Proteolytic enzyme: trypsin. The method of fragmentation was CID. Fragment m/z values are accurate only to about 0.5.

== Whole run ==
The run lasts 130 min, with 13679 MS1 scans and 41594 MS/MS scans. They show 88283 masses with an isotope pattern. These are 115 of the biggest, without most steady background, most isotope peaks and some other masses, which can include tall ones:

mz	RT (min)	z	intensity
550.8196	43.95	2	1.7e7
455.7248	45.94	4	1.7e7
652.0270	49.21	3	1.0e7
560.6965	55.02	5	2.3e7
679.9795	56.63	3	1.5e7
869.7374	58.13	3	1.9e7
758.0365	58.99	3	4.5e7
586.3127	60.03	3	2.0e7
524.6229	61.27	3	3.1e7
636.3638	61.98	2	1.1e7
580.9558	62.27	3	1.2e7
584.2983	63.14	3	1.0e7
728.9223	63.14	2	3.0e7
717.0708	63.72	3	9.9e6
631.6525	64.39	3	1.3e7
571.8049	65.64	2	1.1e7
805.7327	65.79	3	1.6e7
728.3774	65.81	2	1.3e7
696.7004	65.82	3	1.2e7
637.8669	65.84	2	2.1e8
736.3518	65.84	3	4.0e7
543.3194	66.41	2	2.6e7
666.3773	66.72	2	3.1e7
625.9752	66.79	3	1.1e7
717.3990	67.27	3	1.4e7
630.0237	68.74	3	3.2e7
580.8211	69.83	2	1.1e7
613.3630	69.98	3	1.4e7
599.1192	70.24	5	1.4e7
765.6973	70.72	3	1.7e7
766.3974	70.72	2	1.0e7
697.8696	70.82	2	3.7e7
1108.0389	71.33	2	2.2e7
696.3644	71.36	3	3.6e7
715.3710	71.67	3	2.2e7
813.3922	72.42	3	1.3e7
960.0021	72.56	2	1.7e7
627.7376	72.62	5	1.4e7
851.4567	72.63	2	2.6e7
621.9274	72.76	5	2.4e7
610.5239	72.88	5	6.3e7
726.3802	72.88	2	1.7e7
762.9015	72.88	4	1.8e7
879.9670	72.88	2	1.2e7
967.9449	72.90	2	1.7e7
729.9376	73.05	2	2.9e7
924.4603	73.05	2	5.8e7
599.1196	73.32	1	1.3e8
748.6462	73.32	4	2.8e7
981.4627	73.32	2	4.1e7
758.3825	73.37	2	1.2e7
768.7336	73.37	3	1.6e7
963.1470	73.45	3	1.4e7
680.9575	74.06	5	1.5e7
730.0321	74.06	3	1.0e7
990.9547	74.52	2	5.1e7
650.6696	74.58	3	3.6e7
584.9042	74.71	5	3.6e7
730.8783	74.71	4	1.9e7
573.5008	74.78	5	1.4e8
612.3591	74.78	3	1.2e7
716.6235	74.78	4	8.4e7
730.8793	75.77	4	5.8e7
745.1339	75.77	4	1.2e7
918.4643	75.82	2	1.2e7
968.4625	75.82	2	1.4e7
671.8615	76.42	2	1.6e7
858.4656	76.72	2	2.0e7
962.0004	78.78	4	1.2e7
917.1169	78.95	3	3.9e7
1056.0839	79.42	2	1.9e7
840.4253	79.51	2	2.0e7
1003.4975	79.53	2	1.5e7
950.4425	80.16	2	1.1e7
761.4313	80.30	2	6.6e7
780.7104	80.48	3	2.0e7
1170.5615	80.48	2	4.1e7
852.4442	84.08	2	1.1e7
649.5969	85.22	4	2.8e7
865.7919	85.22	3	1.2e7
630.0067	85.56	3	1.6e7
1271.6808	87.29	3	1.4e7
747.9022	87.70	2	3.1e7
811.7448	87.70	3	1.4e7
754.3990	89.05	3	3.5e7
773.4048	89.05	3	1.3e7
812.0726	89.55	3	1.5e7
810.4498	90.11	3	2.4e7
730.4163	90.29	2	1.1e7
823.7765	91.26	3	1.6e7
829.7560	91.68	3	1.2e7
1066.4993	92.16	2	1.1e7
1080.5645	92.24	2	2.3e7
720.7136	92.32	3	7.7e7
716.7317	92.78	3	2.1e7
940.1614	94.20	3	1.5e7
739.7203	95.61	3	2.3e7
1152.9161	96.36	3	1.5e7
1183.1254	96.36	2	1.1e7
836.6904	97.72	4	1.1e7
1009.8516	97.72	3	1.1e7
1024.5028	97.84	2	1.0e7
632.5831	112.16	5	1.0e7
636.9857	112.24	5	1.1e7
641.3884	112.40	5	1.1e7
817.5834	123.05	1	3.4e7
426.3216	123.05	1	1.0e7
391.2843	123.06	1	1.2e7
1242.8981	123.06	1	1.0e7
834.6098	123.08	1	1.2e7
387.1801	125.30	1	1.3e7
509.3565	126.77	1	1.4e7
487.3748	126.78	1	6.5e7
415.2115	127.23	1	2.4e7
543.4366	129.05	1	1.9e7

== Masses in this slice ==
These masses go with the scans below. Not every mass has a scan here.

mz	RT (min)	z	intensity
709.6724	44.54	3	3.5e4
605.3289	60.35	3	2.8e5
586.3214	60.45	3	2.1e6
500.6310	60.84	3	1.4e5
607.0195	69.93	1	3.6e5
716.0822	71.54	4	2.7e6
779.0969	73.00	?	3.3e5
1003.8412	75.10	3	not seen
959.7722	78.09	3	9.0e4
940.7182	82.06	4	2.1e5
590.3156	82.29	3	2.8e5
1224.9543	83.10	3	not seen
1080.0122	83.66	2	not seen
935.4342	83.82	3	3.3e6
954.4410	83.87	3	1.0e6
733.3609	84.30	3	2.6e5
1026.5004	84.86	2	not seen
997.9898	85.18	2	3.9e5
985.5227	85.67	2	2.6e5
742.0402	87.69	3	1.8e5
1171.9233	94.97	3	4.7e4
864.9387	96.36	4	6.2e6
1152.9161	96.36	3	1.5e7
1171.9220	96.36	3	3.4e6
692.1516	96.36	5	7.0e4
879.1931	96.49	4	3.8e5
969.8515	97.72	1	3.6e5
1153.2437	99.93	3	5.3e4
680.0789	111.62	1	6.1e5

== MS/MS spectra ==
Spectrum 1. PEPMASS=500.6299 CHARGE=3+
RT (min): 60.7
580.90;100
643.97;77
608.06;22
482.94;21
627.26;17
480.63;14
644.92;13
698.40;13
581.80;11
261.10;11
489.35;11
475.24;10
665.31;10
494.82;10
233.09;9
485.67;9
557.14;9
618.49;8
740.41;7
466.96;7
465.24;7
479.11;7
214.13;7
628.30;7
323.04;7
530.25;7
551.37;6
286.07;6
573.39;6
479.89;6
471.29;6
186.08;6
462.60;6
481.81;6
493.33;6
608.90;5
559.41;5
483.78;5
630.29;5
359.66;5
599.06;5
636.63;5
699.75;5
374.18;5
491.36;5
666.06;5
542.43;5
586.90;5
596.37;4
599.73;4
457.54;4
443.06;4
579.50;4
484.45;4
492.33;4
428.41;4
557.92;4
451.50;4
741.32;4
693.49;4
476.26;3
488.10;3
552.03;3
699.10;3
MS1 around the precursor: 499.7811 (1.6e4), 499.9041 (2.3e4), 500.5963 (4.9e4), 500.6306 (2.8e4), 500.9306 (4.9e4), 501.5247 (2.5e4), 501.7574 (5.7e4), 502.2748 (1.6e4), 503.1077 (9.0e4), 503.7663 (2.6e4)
Candidates, best first:
1. (+57.02)-IDILTELRDKVK [70%]
2. another sequence or form [30%]
Ions assigned: y3 at 374.18; y4 at 489.35; y10(2+) at 608.06; y11(2+) at 665.31; b2 at 286.07

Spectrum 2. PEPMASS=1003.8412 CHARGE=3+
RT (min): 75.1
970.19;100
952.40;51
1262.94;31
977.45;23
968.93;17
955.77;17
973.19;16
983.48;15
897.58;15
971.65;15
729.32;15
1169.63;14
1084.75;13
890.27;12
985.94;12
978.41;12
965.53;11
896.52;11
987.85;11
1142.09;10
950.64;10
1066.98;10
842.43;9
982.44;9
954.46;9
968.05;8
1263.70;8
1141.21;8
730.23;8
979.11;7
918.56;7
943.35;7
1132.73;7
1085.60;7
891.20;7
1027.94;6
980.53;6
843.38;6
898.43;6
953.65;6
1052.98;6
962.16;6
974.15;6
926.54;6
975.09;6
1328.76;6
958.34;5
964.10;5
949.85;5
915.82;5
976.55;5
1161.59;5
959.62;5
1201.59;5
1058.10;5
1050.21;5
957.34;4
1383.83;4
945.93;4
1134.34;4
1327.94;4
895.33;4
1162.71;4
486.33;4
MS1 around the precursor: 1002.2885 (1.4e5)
Candidates, best first:
1. (+57.02)-ADLEPESFRPNLSDPSELLLPDQIEK [30%]
2. AD(+57.02)LEPESFRPNLSDPSELLLPDQIEK [5%]
3. another sequence or form [65%]
The fragments leave the site open.
Ions assigned for the first candidate: y6 at 729.32; y7 at 842.43; y17(2+) at 954.46; y22(2+) at 1262.94; y24(2+) at 1383.83; b4 at 486.33; b17(2+) at 971.65; b18(2+) at 1027.94; b19(2+) at 1084.75; y6 13C at 730.23; y7 13C at 843.38

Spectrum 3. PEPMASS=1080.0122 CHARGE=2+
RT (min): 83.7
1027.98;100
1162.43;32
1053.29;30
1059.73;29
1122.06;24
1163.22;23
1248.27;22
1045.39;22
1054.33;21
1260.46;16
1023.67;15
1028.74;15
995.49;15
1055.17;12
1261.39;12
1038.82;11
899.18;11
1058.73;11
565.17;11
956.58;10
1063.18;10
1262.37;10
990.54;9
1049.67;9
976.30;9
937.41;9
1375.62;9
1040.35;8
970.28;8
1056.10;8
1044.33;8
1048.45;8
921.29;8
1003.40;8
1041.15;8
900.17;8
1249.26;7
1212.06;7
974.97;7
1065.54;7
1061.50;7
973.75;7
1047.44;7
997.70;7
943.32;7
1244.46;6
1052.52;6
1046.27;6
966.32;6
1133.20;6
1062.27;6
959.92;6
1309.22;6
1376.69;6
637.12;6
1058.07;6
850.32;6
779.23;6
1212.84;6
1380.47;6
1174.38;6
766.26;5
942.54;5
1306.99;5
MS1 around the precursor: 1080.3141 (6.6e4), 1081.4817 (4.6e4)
Candidates, best first:
1. (+57.02)-FTDDTFDPELAATIGVDFK [35%]
2. another sequence or form [65%]
Ions assigned: y5 at 565.17; y7 at 779.23; y8 at 850.32; y9 at 921.29; y12 at 1260.46; y13 at 1375.62; b5 at 637.12; b7 at 899.18; b11 at 1309.22; b12 at 1380.47; b6-H2O at 766.26; b7 13C at 900.17; y12 13C at 1261.39; y13 13C at 1376.69

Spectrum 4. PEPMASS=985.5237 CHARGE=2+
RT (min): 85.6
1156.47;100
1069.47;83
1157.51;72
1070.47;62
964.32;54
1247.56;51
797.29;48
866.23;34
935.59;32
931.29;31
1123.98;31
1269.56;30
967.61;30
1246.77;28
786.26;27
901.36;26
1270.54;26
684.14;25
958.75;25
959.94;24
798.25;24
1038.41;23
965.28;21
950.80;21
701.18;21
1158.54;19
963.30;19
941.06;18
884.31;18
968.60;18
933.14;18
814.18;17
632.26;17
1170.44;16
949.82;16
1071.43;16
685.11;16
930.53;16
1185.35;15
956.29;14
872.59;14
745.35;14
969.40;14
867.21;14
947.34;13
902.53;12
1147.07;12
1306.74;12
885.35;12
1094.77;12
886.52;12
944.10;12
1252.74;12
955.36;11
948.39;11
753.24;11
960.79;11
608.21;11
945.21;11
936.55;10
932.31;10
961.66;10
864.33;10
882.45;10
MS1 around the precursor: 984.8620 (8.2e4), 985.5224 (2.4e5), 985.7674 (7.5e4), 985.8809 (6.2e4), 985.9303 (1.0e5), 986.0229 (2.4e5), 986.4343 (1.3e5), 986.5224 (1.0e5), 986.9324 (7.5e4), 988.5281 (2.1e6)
Candidates, best first:
1. (+57.02)-GMIDNLLSPNLIDGALTR [30%]
2. another sequence or form [70%]
Ions assigned: y6 at 632.26; y7 at 745.35; y10 at 1069.47; y11 at 1156.47; y12 at 1269.56; b6 at 701.18; b7 at 814.18; b8 at 901.36; y9-NH3 at 955.36; b6-NH3 at 684.14; b7-NH3 at 797.29; b8-NH3 at 884.31; a7 at 786.26; b7-NH3 13C at 798.25; b8-NH3 13C at 885.35; b8 13C at 902.53; y10 13C at 1070.47; y11 13C at 1157.51; y12 13C at 1270.54

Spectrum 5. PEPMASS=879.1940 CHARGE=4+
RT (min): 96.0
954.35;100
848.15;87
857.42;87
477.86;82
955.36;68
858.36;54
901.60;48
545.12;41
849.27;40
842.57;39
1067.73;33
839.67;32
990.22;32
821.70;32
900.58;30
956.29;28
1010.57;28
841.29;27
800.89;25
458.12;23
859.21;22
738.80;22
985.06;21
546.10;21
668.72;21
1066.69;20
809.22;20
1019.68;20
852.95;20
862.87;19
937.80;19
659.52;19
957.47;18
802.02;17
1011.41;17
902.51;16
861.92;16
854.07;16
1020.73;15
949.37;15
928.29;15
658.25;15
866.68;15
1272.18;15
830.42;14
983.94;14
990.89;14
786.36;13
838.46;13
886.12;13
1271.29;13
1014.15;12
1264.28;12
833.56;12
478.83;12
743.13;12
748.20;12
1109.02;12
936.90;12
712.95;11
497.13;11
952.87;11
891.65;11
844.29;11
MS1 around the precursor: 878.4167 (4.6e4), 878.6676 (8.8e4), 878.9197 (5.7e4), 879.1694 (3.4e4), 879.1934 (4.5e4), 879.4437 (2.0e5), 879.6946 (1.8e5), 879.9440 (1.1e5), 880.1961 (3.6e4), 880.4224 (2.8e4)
Candidates, best first:
1. AATAPLLEAVD(+57.02)NLSAFASNPEFSSVPAQISPEGR [25%]
2. (+57.02)-AATAPLLEAVDNLSAFASNPEFSSVPAQISPEGR [5%]
3. another sequence or form [70%]
The fragments leave the site open.
Ions assigned for the first candidate: y4 at 458.12; y5 at 545.12; y6 at 658.25; y7 at 786.36; y8 at 857.42; y9 at 954.35; y9(2+) at 477.86; y15(2+) at 800.89; y17(2+) at 901.60; y18(2+) at 936.90; y19(2+) at 1010.57; b9 at 838.46; b18(2+) at 900.58; b17-H2O(2+) at 848.15; y8 13C at 858.36; y9 13C at 955.36

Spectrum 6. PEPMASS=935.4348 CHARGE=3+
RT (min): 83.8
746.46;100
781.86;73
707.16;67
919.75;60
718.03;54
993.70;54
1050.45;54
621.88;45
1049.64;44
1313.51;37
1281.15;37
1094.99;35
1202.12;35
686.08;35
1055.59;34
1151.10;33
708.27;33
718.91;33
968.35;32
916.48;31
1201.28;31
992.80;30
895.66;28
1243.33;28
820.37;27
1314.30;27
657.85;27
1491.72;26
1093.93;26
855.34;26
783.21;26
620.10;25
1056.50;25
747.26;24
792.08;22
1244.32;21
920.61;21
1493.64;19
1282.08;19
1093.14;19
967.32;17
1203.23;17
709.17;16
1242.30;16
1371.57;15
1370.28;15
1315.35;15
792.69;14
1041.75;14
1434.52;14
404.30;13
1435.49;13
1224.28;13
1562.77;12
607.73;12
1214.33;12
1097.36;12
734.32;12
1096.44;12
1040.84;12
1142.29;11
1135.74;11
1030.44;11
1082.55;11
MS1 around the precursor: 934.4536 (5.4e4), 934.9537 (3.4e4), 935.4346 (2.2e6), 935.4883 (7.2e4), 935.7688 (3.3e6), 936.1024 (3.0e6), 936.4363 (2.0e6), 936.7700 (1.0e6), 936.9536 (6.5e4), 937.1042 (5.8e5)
Candidates, best first:
1. AIHMALDC(+57.02)C(+57.02)GIAGPLEQFISDTC(+57.02)PK [99%]
Ions assigned: y3 at 404.30; y5 at 620.10; y6 at 707.16; y7 at 820.37; y8 at 967.32; y12 at 1434.52; y12(2+) at 718.03; y13 at 1491.72; y13(2+) at 746.46; y14 at 1562.77; y14(2+) at 781.86; y22(2+) at 1242.30; b11(2+) at 621.88; b12 at 1313.51; b13(2+) at 686.08; b16(2+) at 855.34; b17(2+) at 919.75; b18(2+) at 992.80; b19(2+) at 1049.64; b20(2+) at 1093.14; b22(2+) at 1201.28; b23(2+) at 1281.15; b14(2+) or b7-H2O at 734.32; y6 13C at 708.27; y12 13C at 1435.49

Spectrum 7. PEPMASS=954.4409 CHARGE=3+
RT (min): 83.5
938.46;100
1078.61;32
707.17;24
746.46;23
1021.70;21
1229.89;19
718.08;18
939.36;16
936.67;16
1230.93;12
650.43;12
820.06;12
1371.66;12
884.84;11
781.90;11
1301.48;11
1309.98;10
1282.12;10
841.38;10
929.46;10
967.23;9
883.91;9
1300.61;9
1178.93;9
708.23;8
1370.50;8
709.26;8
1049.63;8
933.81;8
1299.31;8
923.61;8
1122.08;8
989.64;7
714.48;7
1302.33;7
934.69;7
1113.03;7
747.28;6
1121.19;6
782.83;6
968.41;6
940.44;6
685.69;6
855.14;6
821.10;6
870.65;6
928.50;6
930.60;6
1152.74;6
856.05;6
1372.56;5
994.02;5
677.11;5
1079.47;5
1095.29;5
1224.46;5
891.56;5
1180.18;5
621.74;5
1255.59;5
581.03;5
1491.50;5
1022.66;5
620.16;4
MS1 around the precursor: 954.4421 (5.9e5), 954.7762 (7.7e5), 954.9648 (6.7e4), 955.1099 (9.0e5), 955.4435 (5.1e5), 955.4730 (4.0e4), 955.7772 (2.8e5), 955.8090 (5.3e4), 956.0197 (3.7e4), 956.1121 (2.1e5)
Candidates, best first:
1. (+57.02)-AIHMALDC(+57.02)C(+57.02)GIAGPLEQFISDTC(+57.02)PK [20%]
2. AIH(+57.02)MALDC(+57.02)C(+57.02)GIAGPLEQFISDTC(+57.02)PK [20%]
3. AIHMALD(+57.02)C(+57.02)C(+57.02)GIAGPLEQFISDTC(+57.02)PK [15%]
4. AIHM(+57.02)ALDC(+57.02)C(+57.02)GIAGPLEQFISDTC(+57.02)PK [10%]
5. another sequence or form [35%]
The fragments leave the site open.
Ions assigned for the first candidate: y5 at 620.16; y6 at 707.17; y7 at 820.06; y8 at 967.23; y9 at 1095.29; y10 at 1224.46; y12(2+) at 718.08; y13 at 1491.50; y13(2+) at 746.46; y14(2+) at 781.90; b5 at 581.03; b11 at 1299.31; b11(2+) at 650.43; b12 at 1370.50; b12(2+) at 685.69; b16(2+) at 883.91; b18(2+) at 1021.70; b21(2+) at 1178.93; b22(2+) at 1229.89; b23-H2O(2+) at 1300.61; y6 13C at 708.23; y7 13C at 821.10; y8 13C at 968.41

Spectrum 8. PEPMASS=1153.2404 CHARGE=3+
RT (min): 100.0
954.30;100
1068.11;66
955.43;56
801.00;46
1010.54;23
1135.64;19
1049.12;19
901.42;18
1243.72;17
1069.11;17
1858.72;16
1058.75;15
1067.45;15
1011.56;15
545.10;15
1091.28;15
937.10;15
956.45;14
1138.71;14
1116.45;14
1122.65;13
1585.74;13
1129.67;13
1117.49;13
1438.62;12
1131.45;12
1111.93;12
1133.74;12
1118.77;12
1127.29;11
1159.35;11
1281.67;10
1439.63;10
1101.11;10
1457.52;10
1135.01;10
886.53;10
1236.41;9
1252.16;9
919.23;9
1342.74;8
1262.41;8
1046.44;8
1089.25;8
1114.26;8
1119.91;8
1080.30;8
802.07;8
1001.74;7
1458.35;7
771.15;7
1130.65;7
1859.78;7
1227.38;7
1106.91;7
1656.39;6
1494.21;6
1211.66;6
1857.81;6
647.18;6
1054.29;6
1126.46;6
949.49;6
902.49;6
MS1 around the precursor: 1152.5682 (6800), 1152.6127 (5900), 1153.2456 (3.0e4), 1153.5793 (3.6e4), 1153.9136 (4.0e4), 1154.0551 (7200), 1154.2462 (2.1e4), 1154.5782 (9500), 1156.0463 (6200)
Candidates, best first:
1. AATAPLLEAVDN(+0.98)LSAFASNPEFSSVPAQISPEGR [75%]
2. another sequence or form [25%]
Ions assigned: y5 at 545.10; y9 at 954.30; y12 at 1227.38; y15(2+) at 801.00; y17(2+) at 901.42; y18(2+) at 937.10; y19(2+) at 1010.54; y20(2+) at 1046.44; y21(2+) at 1089.25; b15 at 1438.62; b16 at 1585.74; b19 at 1857.81; b22(2+) at 1116.45; b23(2+) at 1159.35; b29(2+) at 1457.52; y21-H2O(2+) at 1080.30; b10-H2O at 919.23; b13-H2O at 1262.41; b22-H2O(2+) at 1106.91; b25-H2O(2+) at 1243.72; y9 13C at 955.43; b15 13C at 1439.63

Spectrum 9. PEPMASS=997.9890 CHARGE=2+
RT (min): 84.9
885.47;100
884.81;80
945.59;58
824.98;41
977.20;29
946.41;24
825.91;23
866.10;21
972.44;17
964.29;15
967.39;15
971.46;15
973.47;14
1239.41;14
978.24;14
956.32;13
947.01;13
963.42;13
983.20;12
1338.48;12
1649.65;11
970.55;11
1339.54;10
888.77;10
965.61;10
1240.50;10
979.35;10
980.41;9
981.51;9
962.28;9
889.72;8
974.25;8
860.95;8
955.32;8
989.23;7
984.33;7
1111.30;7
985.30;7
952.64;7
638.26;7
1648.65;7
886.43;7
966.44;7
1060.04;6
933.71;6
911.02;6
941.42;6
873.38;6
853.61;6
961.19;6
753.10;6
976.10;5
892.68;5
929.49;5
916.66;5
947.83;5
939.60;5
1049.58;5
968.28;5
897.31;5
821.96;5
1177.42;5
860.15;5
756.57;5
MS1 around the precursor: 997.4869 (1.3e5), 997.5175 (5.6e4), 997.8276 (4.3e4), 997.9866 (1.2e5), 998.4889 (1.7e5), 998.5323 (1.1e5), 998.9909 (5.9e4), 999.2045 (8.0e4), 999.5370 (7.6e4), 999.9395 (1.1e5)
Candidates, best first:
1. AFGAPNVVEDEIDQYLSK [99%]
Ions assigned: y5 at 638.26; y6 at 753.10; y7 at 866.10; y10 at 1239.41; y11 at 1338.48; y14(2+) at 824.98; y16(2+) at 888.77; y17(2+) at 962.28; b9 at 885.47; b10-NH3 at 983.20; b11-H2O at 1111.30; a10 at 972.44; b9 13C at 886.43; b10-NH3 13C at 984.33; y10 13C at 1240.50

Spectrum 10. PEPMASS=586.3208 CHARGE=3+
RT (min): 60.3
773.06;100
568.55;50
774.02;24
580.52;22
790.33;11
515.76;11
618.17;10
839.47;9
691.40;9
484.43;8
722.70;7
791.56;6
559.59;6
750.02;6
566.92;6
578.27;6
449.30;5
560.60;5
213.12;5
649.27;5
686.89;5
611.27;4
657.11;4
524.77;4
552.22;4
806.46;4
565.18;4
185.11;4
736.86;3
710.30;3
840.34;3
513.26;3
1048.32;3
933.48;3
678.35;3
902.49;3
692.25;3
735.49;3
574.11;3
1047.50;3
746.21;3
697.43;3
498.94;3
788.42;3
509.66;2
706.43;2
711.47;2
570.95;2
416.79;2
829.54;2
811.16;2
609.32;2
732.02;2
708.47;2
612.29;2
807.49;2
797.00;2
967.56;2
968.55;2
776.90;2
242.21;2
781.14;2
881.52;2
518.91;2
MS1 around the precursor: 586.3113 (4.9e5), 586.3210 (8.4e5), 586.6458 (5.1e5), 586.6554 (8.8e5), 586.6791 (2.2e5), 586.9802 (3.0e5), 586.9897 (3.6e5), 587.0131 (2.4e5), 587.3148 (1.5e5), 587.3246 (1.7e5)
Candidates, best first:
1. RYEEIVKEVSTYIK [99%]
Ions assigned: y5 at 611.27; y7 at 839.47; y8 at 967.56; y8(2+) at 484.43; b3 at 449.30; b4 at 578.27; b5 at 691.40; b6 at 790.33; b8 at 1047.50; b8-NH3(2+) or b8-H2O(2+) at 515.76; precursor-H2O(3+) at 580.52; y5 13C at 612.29; b5 13C at 692.25; y7 13C at 840.34

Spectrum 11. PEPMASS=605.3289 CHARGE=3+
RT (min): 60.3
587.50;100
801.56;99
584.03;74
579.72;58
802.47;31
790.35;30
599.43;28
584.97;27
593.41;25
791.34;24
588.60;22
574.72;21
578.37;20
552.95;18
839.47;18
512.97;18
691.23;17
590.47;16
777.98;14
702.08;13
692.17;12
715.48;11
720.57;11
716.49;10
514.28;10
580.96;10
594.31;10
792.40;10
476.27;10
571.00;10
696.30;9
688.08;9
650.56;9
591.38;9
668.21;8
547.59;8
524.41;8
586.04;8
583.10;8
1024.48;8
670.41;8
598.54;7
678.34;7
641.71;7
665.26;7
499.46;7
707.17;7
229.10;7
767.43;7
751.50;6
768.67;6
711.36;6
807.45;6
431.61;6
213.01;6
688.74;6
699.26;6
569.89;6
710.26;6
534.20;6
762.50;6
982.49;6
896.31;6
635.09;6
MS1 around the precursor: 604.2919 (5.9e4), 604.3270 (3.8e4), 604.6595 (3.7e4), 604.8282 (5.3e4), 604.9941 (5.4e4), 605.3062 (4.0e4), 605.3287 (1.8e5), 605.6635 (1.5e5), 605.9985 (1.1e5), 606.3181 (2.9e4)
Candidates, best first: unknown

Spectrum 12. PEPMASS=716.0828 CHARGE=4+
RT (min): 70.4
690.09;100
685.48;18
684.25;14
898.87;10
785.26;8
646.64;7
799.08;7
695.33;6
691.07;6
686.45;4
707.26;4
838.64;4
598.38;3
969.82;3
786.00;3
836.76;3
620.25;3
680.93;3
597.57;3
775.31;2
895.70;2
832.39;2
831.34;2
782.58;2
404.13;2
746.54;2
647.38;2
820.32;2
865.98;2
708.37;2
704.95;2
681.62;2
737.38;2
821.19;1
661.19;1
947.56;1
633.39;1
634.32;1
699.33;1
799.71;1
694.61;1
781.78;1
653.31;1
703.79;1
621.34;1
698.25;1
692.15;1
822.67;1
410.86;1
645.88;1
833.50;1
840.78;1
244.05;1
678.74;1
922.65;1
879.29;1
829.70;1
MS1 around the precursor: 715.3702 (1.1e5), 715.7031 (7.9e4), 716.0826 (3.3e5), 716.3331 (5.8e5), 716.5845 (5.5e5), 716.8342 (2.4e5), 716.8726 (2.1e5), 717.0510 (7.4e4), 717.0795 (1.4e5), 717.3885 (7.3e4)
Candidates, best first: unassigned

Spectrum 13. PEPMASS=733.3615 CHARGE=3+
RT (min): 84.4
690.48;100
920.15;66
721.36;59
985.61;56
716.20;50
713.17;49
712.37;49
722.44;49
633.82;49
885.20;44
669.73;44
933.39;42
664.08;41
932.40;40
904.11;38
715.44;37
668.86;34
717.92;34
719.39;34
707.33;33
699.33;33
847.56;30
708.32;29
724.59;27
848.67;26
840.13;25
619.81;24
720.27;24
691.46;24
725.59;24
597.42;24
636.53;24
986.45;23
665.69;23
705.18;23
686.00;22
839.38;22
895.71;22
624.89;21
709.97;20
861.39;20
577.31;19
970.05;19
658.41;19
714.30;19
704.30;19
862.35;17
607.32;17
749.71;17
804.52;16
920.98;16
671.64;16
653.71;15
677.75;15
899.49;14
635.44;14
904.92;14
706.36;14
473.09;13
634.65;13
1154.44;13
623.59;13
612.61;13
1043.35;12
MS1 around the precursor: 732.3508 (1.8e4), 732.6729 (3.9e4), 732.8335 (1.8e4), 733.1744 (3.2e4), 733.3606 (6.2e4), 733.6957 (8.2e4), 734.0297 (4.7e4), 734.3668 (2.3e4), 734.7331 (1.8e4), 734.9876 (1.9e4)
Candidates, best first:
1. LDYESMEREIAEPLFDLK [99%]
Ions assigned: y5 at 635.44; y7 at 861.39; y8 at 932.40; y15(2+) at 904.11; y16(2+) at 985.61; y17(2+) at 1043.35; b9(2+) at 577.31; b10(2+) at 633.82; b11(2+) at 669.73; b16(2+) at 970.05; y14(2+) or b14(2+) at 839.38

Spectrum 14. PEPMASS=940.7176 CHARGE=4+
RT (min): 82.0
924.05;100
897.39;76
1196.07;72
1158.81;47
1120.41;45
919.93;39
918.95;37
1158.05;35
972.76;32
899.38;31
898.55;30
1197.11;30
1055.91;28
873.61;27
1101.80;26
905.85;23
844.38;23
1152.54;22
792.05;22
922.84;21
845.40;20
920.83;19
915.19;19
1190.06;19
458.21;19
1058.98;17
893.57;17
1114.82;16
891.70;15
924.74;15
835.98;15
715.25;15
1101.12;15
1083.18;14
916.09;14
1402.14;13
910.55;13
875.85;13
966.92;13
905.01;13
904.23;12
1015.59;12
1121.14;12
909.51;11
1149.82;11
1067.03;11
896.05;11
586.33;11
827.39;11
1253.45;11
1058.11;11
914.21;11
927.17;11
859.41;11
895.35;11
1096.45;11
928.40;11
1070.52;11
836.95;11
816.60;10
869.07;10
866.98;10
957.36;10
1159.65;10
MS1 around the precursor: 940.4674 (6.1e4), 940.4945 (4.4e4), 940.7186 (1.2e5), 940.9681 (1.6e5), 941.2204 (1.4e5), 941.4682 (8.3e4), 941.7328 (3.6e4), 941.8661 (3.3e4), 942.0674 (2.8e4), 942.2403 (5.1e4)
Candidates, best first:
1. SAHLC(+57.02)QPEGIHIC(+57.02)DGTEAENTAILALLEEQGLIR with an M+1 precursor [70%]
2. SAHLC(+57.02)QPEGIHIC(+57.02)DGTEAEN(+0.98)TAILALLEEQGLIR [10%]
3. SAHLC(+57.02)Q(+0.98)PEGIHIC(+57.02)DGTEAENTAILALLEEQGLIR [5%]
4. another sequence or form [15%]
Ions assigned for the first candidate: y4 at 458.21; y5 at 586.33; y6 at 715.25; y7 at 844.38; y8 at 957.36; y9 at 1070.52; b23(2+) at 1253.45; b23(3+) at 835.98; b24(3+) at 873.61; b25(3+) at 897.39; b26(2+) at 1402.14; b27(3+) at 972.76; b31(3+) at 1120.41; b32(3+) at 1158.05; y7-NH3 or y15(2+) at 827.39; b33(3+) or b22(2+) at 1196.07

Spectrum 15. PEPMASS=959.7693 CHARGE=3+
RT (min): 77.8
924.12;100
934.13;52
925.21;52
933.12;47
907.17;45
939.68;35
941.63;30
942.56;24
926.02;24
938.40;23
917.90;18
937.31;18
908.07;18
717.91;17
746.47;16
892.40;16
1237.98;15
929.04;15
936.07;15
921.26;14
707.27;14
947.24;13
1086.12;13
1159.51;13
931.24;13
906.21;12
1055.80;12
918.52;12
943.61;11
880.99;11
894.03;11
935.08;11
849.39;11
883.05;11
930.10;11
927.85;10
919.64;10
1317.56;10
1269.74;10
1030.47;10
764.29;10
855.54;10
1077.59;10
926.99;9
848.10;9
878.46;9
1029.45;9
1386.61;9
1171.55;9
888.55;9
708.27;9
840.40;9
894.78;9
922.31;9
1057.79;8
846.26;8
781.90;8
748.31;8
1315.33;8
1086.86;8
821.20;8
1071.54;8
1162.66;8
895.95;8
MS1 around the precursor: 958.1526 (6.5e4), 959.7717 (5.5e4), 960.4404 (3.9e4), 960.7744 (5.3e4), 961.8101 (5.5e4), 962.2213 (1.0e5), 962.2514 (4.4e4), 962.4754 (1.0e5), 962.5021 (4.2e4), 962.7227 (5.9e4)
Candidates, best first:
1. (+57.02)-AIHM(+15.99)ALDC(+57.02)C(+57.02)GIAGPLEQFISDTC(+57.02)PK [25%]
2. AIH(+57.02)M(+15.99)ALDC(+57.02)C(+57.02)GIAGPLEQFISDTC(+57.02)PK [5%]
3. another sequence or form [70%]
The fragments leave the site open.
Ions assigned for the first candidate: y6 at 707.27; y12(2+) at 717.91; y13(2+) at 746.47; y14(2+) at 781.90; b12 at 1386.61; b18(2+) at 1029.45; b19(2+) at 1086.12; b23(2+) at 1317.56; y17(2+) or b17-H2O(2+) at 947.24

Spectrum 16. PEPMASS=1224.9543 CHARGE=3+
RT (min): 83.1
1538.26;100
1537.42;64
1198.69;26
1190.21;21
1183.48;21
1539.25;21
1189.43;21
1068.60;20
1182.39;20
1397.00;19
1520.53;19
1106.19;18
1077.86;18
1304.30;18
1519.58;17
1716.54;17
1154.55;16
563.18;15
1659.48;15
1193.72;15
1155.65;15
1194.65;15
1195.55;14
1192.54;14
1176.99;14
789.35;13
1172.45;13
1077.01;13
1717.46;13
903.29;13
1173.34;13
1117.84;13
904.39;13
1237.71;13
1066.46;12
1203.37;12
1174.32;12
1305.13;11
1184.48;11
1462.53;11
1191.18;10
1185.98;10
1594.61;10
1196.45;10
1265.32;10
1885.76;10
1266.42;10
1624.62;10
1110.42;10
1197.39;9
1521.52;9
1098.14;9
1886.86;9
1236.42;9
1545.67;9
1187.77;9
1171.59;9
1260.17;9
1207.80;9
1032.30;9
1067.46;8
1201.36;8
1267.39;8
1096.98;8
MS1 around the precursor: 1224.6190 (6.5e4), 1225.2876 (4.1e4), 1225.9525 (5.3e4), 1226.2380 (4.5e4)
Candidates, best first:
1. IQDEIPALSVSRPQTGLSFLGPEPEDLEDLYSR with an M+1 precursor [35%]
2. another sequence or form [65%]
Ions assigned: y10 at 1236.42; y12 at 1462.53; y13 at 1519.58; y21(2+) at 1182.39; y22(2+) at 1260.17; y25(2+) at 1397.00; y28(2+) at 1537.42; b10 at 1066.46; b20(2+) at 1077.01; b22(2+) at 1154.55; b30(2+) at 1624.62; b10 13C at 1067.46; y13 13C at 1520.53

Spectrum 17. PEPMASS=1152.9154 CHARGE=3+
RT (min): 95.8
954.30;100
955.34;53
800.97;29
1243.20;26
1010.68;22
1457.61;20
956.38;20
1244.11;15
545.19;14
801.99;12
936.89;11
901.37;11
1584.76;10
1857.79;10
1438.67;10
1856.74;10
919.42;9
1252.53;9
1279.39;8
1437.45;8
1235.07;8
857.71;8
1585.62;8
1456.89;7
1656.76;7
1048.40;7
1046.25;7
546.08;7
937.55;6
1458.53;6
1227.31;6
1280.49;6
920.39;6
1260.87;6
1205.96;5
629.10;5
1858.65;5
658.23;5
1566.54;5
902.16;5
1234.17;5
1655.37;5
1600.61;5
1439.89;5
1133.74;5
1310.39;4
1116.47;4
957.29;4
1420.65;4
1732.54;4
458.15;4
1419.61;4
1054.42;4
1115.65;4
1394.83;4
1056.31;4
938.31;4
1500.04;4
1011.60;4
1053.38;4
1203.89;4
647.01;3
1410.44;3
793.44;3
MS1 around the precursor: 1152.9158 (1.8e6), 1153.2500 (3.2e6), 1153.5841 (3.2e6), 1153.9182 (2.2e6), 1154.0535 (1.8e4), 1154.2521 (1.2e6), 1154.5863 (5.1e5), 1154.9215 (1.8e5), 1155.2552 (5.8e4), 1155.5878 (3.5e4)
Candidates, best first:
1. AATAPLLEAVDNLSAFASNPEFSSVPAQISPEGR [90%]
Ions assigned: y4 at 458.15; y5 at 545.19; y6 at 658.23; y9 at 954.30; y10 at 1053.38; y12 at 1227.31; y15 at 1600.61; y15(2+) at 800.97; y16(2+) at 857.71; y17(2+) at 901.37; y18(2+) at 936.89; y19(2+) at 1010.68; b13 at 1279.39; b15 at 1437.45; b16 at 1584.76; b19 at 1856.74; b22(2+) at 1115.65; b25(2+) at 1252.53; b30(2+) at 1500.04; y28-H2O(2+) at 1457.61; b10-H2O at 919.42; b15-H2O at 1419.61; b15-NH3 at 1420.65; b16-H2O at 1566.54; b25-H2O(2+) at 1243.20; y5 13C at 546.08; b10-H2O 13C at 920.39; y9 13C at 955.34; b13 13C at 1280.49; b16 13C at 1585.62; b19 13C at 1857.79

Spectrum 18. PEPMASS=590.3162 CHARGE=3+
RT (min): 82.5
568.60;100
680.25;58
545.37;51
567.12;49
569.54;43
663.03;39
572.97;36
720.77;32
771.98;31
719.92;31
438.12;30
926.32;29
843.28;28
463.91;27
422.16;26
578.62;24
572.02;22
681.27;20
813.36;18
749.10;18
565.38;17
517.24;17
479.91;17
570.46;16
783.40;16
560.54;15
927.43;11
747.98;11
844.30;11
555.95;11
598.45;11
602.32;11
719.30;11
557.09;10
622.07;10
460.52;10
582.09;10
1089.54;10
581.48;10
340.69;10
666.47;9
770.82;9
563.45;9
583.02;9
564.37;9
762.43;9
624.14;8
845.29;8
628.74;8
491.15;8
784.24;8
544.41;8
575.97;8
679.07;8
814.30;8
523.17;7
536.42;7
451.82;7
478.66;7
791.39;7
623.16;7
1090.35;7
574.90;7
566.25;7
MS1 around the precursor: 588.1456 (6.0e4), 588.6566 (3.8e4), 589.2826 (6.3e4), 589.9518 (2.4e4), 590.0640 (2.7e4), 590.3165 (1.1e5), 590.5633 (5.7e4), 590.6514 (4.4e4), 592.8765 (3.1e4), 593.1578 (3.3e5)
Candidates, best first:
1. LLETIDQLYLEYAK(+57.02) [35%]
2. another sequence or form [65%]
Ions assigned: y3 at 438.12; y4 at 567.12; y5 at 680.25; y5(2+) at 340.69; y6 at 843.28; y6(2+) at 422.16; y7(2+) at 478.66; y12(2+) at 771.98; b7 at 813.36; b8 at 926.32; b8(2+) at 463.91; b9 at 1089.54; b9(2+) at 545.37; b11(2+) at 666.47; b12(2+) at 747.98; b13(2+) at 783.40; b9-H2O(2+) at 536.42; y5 13C at 681.27; b7 13C at 814.30; y6 13C at 844.30; b8 13C at 927.43; b9 13C at 1090.35

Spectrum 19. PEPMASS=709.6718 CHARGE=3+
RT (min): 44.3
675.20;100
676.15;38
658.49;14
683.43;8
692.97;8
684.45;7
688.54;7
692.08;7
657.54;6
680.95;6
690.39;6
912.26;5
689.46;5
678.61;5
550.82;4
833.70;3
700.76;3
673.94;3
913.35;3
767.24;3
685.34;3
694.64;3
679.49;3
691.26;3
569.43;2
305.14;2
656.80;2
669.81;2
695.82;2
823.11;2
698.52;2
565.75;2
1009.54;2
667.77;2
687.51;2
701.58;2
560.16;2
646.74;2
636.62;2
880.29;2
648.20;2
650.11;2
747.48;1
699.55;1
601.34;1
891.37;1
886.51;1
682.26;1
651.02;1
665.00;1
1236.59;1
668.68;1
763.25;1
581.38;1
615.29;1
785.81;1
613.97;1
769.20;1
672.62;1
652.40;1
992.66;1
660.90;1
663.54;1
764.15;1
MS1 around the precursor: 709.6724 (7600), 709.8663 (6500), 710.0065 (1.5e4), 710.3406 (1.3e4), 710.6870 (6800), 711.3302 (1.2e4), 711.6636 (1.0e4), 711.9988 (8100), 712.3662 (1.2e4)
Candidates, best first:
1. (+57.02)-YC(+57.02)RDDIEQVKELTDTGK [30%]
2. another sequence or form [70%]
Ions assigned: y3 at 305.14; y12(2+) at 680.95; b5 at 767.24; b8(2+) at 569.43; b14(2+) at 912.26; y10-H2O(2+) at 550.82; b10-H2O(2+) at 673.94

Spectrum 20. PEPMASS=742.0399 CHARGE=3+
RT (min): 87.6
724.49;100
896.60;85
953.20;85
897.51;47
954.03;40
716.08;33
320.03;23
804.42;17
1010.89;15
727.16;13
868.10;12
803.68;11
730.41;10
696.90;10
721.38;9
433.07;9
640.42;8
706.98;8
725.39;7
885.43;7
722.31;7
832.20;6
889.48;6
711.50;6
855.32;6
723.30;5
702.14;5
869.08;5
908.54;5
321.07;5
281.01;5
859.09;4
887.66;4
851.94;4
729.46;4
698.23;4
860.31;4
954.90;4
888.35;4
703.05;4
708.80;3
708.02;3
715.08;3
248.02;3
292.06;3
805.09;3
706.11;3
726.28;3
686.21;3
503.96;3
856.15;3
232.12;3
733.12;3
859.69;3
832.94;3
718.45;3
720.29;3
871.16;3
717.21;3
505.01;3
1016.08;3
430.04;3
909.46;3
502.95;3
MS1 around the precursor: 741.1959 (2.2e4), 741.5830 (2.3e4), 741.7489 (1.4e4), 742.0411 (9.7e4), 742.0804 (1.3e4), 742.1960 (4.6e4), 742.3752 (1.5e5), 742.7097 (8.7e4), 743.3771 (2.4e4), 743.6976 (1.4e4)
Candidates, best first:
1. (+57.02)-FDLGQDVIDFTGHSLALYR [85%]
2. another sequence or form [15%]
Ions assigned: y11(2+) at 640.42; y12(2+) at 696.90; y14(2+) at 803.68; y15(2+) at 868.10; y16(2+) at 896.60; y17(2+) at 953.20; y18(2+) at 1010.89; b2 at 320.03; b3 at 433.07; b6 at 733.12; b7 at 832.20; b15(2+) at 851.94; a2 at 292.06

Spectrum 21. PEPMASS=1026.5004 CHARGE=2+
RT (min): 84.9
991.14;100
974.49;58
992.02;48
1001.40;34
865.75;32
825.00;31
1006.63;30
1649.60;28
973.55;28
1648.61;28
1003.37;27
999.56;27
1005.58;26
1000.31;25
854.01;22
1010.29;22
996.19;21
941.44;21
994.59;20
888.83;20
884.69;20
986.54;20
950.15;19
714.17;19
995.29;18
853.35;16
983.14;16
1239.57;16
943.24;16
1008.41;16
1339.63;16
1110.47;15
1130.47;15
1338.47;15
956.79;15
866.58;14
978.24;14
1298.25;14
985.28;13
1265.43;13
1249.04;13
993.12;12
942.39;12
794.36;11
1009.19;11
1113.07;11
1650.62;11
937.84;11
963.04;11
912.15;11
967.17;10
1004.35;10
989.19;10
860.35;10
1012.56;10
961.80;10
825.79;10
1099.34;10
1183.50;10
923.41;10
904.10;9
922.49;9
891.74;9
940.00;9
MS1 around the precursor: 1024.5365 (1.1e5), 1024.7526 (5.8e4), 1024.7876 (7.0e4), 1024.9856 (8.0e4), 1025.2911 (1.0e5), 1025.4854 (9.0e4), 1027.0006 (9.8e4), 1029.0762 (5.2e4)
Candidates, best first:
1. (+57.02)-AFGAPNVVEDEIDQYLSK [35%]
2. another sequence or form [65%]
Ions assigned: y8 at 995.29; y9 at 1110.47; y10 at 1239.57; y11 at 1338.47; y14 at 1648.61; y14(2+) at 825.00; y15(2+) at 860.35; y16(2+) at 888.83; b7 at 714.17; y14 13C at 1649.60

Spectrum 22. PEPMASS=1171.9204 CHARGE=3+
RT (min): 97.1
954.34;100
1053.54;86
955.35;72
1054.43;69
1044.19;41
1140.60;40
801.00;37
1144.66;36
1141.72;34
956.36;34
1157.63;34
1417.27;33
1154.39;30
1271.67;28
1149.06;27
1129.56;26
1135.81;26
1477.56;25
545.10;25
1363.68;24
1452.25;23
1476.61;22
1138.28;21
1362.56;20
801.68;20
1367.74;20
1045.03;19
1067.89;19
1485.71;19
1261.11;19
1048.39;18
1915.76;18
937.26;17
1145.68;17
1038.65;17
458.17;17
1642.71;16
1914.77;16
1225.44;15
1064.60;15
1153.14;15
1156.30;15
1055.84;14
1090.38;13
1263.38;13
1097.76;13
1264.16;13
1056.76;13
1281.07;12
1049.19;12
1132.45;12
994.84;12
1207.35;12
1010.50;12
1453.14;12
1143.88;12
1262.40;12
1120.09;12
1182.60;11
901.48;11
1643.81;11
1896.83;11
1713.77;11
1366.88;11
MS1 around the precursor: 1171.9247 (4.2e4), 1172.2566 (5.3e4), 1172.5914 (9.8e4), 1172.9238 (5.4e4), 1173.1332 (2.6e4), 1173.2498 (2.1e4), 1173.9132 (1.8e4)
Candidates, best first:
1. (+57.02)-AATAPLLEAVDNLSAFASNPEFSSVPAQISPEGR [25%]
2. AATAPLLE(+57.02)AVDNLSAFASNPEFSSVPAQISPEGR [5%]
3. another sequence or form [70%]
The fragments leave the site open.
Ions assigned for the first candidate: y4 at 458.17; y5 at 545.10; y9 at 954.34; y10 at 1053.54; y11 at 1140.60; y15(2+) at 801.00; y17(2+) at 901.48; y19(2+) at 1010.50; b22(2+) at 1143.88; b25(2+) at 1281.07; b25-H2O(2+) at 1271.67; y18(2+) or y9-NH3 at 937.26; b15-H2O or b29-H2O(2+) at 1476.61; y14-H2O or b29(2+) at 1485.71; y9 13C at 955.35; y10 13C at 1054.43; y11 13C at 1141.72

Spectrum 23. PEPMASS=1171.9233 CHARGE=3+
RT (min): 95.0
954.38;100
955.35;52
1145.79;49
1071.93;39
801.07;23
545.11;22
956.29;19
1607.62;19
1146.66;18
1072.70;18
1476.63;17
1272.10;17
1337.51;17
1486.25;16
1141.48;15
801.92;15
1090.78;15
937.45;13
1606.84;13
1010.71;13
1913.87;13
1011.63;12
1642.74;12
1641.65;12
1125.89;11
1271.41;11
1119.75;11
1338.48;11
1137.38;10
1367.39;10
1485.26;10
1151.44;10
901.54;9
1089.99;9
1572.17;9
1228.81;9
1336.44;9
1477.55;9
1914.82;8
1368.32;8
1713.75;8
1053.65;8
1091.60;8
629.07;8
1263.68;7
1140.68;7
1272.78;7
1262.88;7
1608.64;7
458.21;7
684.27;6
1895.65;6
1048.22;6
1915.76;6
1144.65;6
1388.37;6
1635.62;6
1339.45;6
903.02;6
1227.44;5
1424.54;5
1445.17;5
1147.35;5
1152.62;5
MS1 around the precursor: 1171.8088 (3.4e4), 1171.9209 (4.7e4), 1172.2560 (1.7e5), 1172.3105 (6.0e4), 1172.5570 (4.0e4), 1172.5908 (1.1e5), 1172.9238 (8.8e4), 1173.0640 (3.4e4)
Candidates, best first:
1. (+57.02)-AATAPLLEAVDNLSAFASNPEFSSVPAQISPEGR [20%]
2. AATAPLLEAVD(+57.02)NLSAFASNPEFSSVPAQISPEGR [15%]
3. another sequence or form [65%]
The fragments leave the site open.
Ions assigned for the first candidate: y4 at 458.21; y5 at 545.11; y9 at 954.38; y10 at 1053.65; y11 at 1140.68; y12 at 1227.44; y15(2+) at 801.07; y17(2+) at 901.54; y19(2+) at 1010.71; y21(2+) at 1089.99; y22(2+) at 1145.79; y30(2+) at 1572.17; y31(2+) at 1607.62; b19 at 1913.87; b29(2+) at 1485.26; y9-NH3 or y18(2+) at 937.45; b13 or y26-H2O(2+) at 1336.44; b16 or b32(2+) at 1641.65; y9 13C at 955.35; b19 13C at 1914.82

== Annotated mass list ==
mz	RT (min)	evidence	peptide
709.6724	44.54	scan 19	(+57.02)-YC(+57.02)RDDIEQVKELTDTGK (only a guess)
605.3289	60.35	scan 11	unknown
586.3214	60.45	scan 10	RYEEIVKEVSTYIK
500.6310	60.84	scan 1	(+57.02)-IDILTELRDKVK (uncertain)
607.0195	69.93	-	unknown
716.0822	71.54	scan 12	unknown
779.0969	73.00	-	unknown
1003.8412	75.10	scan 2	(+57.02)-ADLEPESFRPNLSDPSELLLPDQIEK (only a guess)
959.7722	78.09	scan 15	(+57.02)-AIHM(+15.99)ALDC(+57.02)C(+57.02)GIAGPLEQFISDTC(+57.02)PK (only a guess)
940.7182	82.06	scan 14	SAHLC(+57.02)QPEGIHIC(+57.02)DGTEAENTAILALLEEQGLIR with an M+1 precursor (modification uncertain)
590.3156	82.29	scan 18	LLETIDQLYLEYAK(+57.02) (only a guess)
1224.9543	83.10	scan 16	IQDEIPALSVSRPQTGLSFLGPEPEDLEDLYSR with an M+1 precursor (only a guess)
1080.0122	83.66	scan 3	(+57.02)-FTDDTFDPELAATIGVDFK (only a guess)
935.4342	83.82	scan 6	AIHMALDC(+57.02)C(+57.02)GIAGPLEQFISDTC(+57.02)PK
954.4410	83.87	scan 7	(+57.02)-AIHMALDC(+57.02)C(+57.02)GIAGPLEQFISDTC(+57.02)PK (only a guess)
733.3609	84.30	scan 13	LDYESMEREIAEPLFDLK
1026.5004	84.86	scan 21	(+57.02)-AFGAPNVVEDEIDQYLSK (only a guess)
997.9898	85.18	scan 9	AFGAPNVVEDEIDQYLSK
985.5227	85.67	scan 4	(+57.02)-GMIDNLLSPNLIDGALTR (only a guess)
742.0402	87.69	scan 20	(+57.02)-FDLGQDVIDFTGHSLALYR
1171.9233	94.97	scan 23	(+57.02)-AATAPLLEAVDNLSAFASNPEFSSVPAQISPEGR (only a guess)
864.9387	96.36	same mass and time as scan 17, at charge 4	AATAPLLEAVDNLSAFASNPEFSSVPAQISPEGR
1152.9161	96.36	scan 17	AATAPLLEAVDNLSAFASNPEFSSVPAQISPEGR
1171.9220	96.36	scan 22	(+57.02)-AATAPLLEAVDNLSAFASNPEFSSVPAQISPEGR (only a guess)
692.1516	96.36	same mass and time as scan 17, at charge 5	AATAPLLEAVDNLSAFASNPEFSSVPAQISPEGR
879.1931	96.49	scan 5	AATAPLLEAVD(+57.02)NLSAFASNPEFSSVPAQISPEGR (only a guess)
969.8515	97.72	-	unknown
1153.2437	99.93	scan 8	AATAPLLEAVDN(+0.98)LSAFASNPEFSSVPAQISPEGR (uncertain)
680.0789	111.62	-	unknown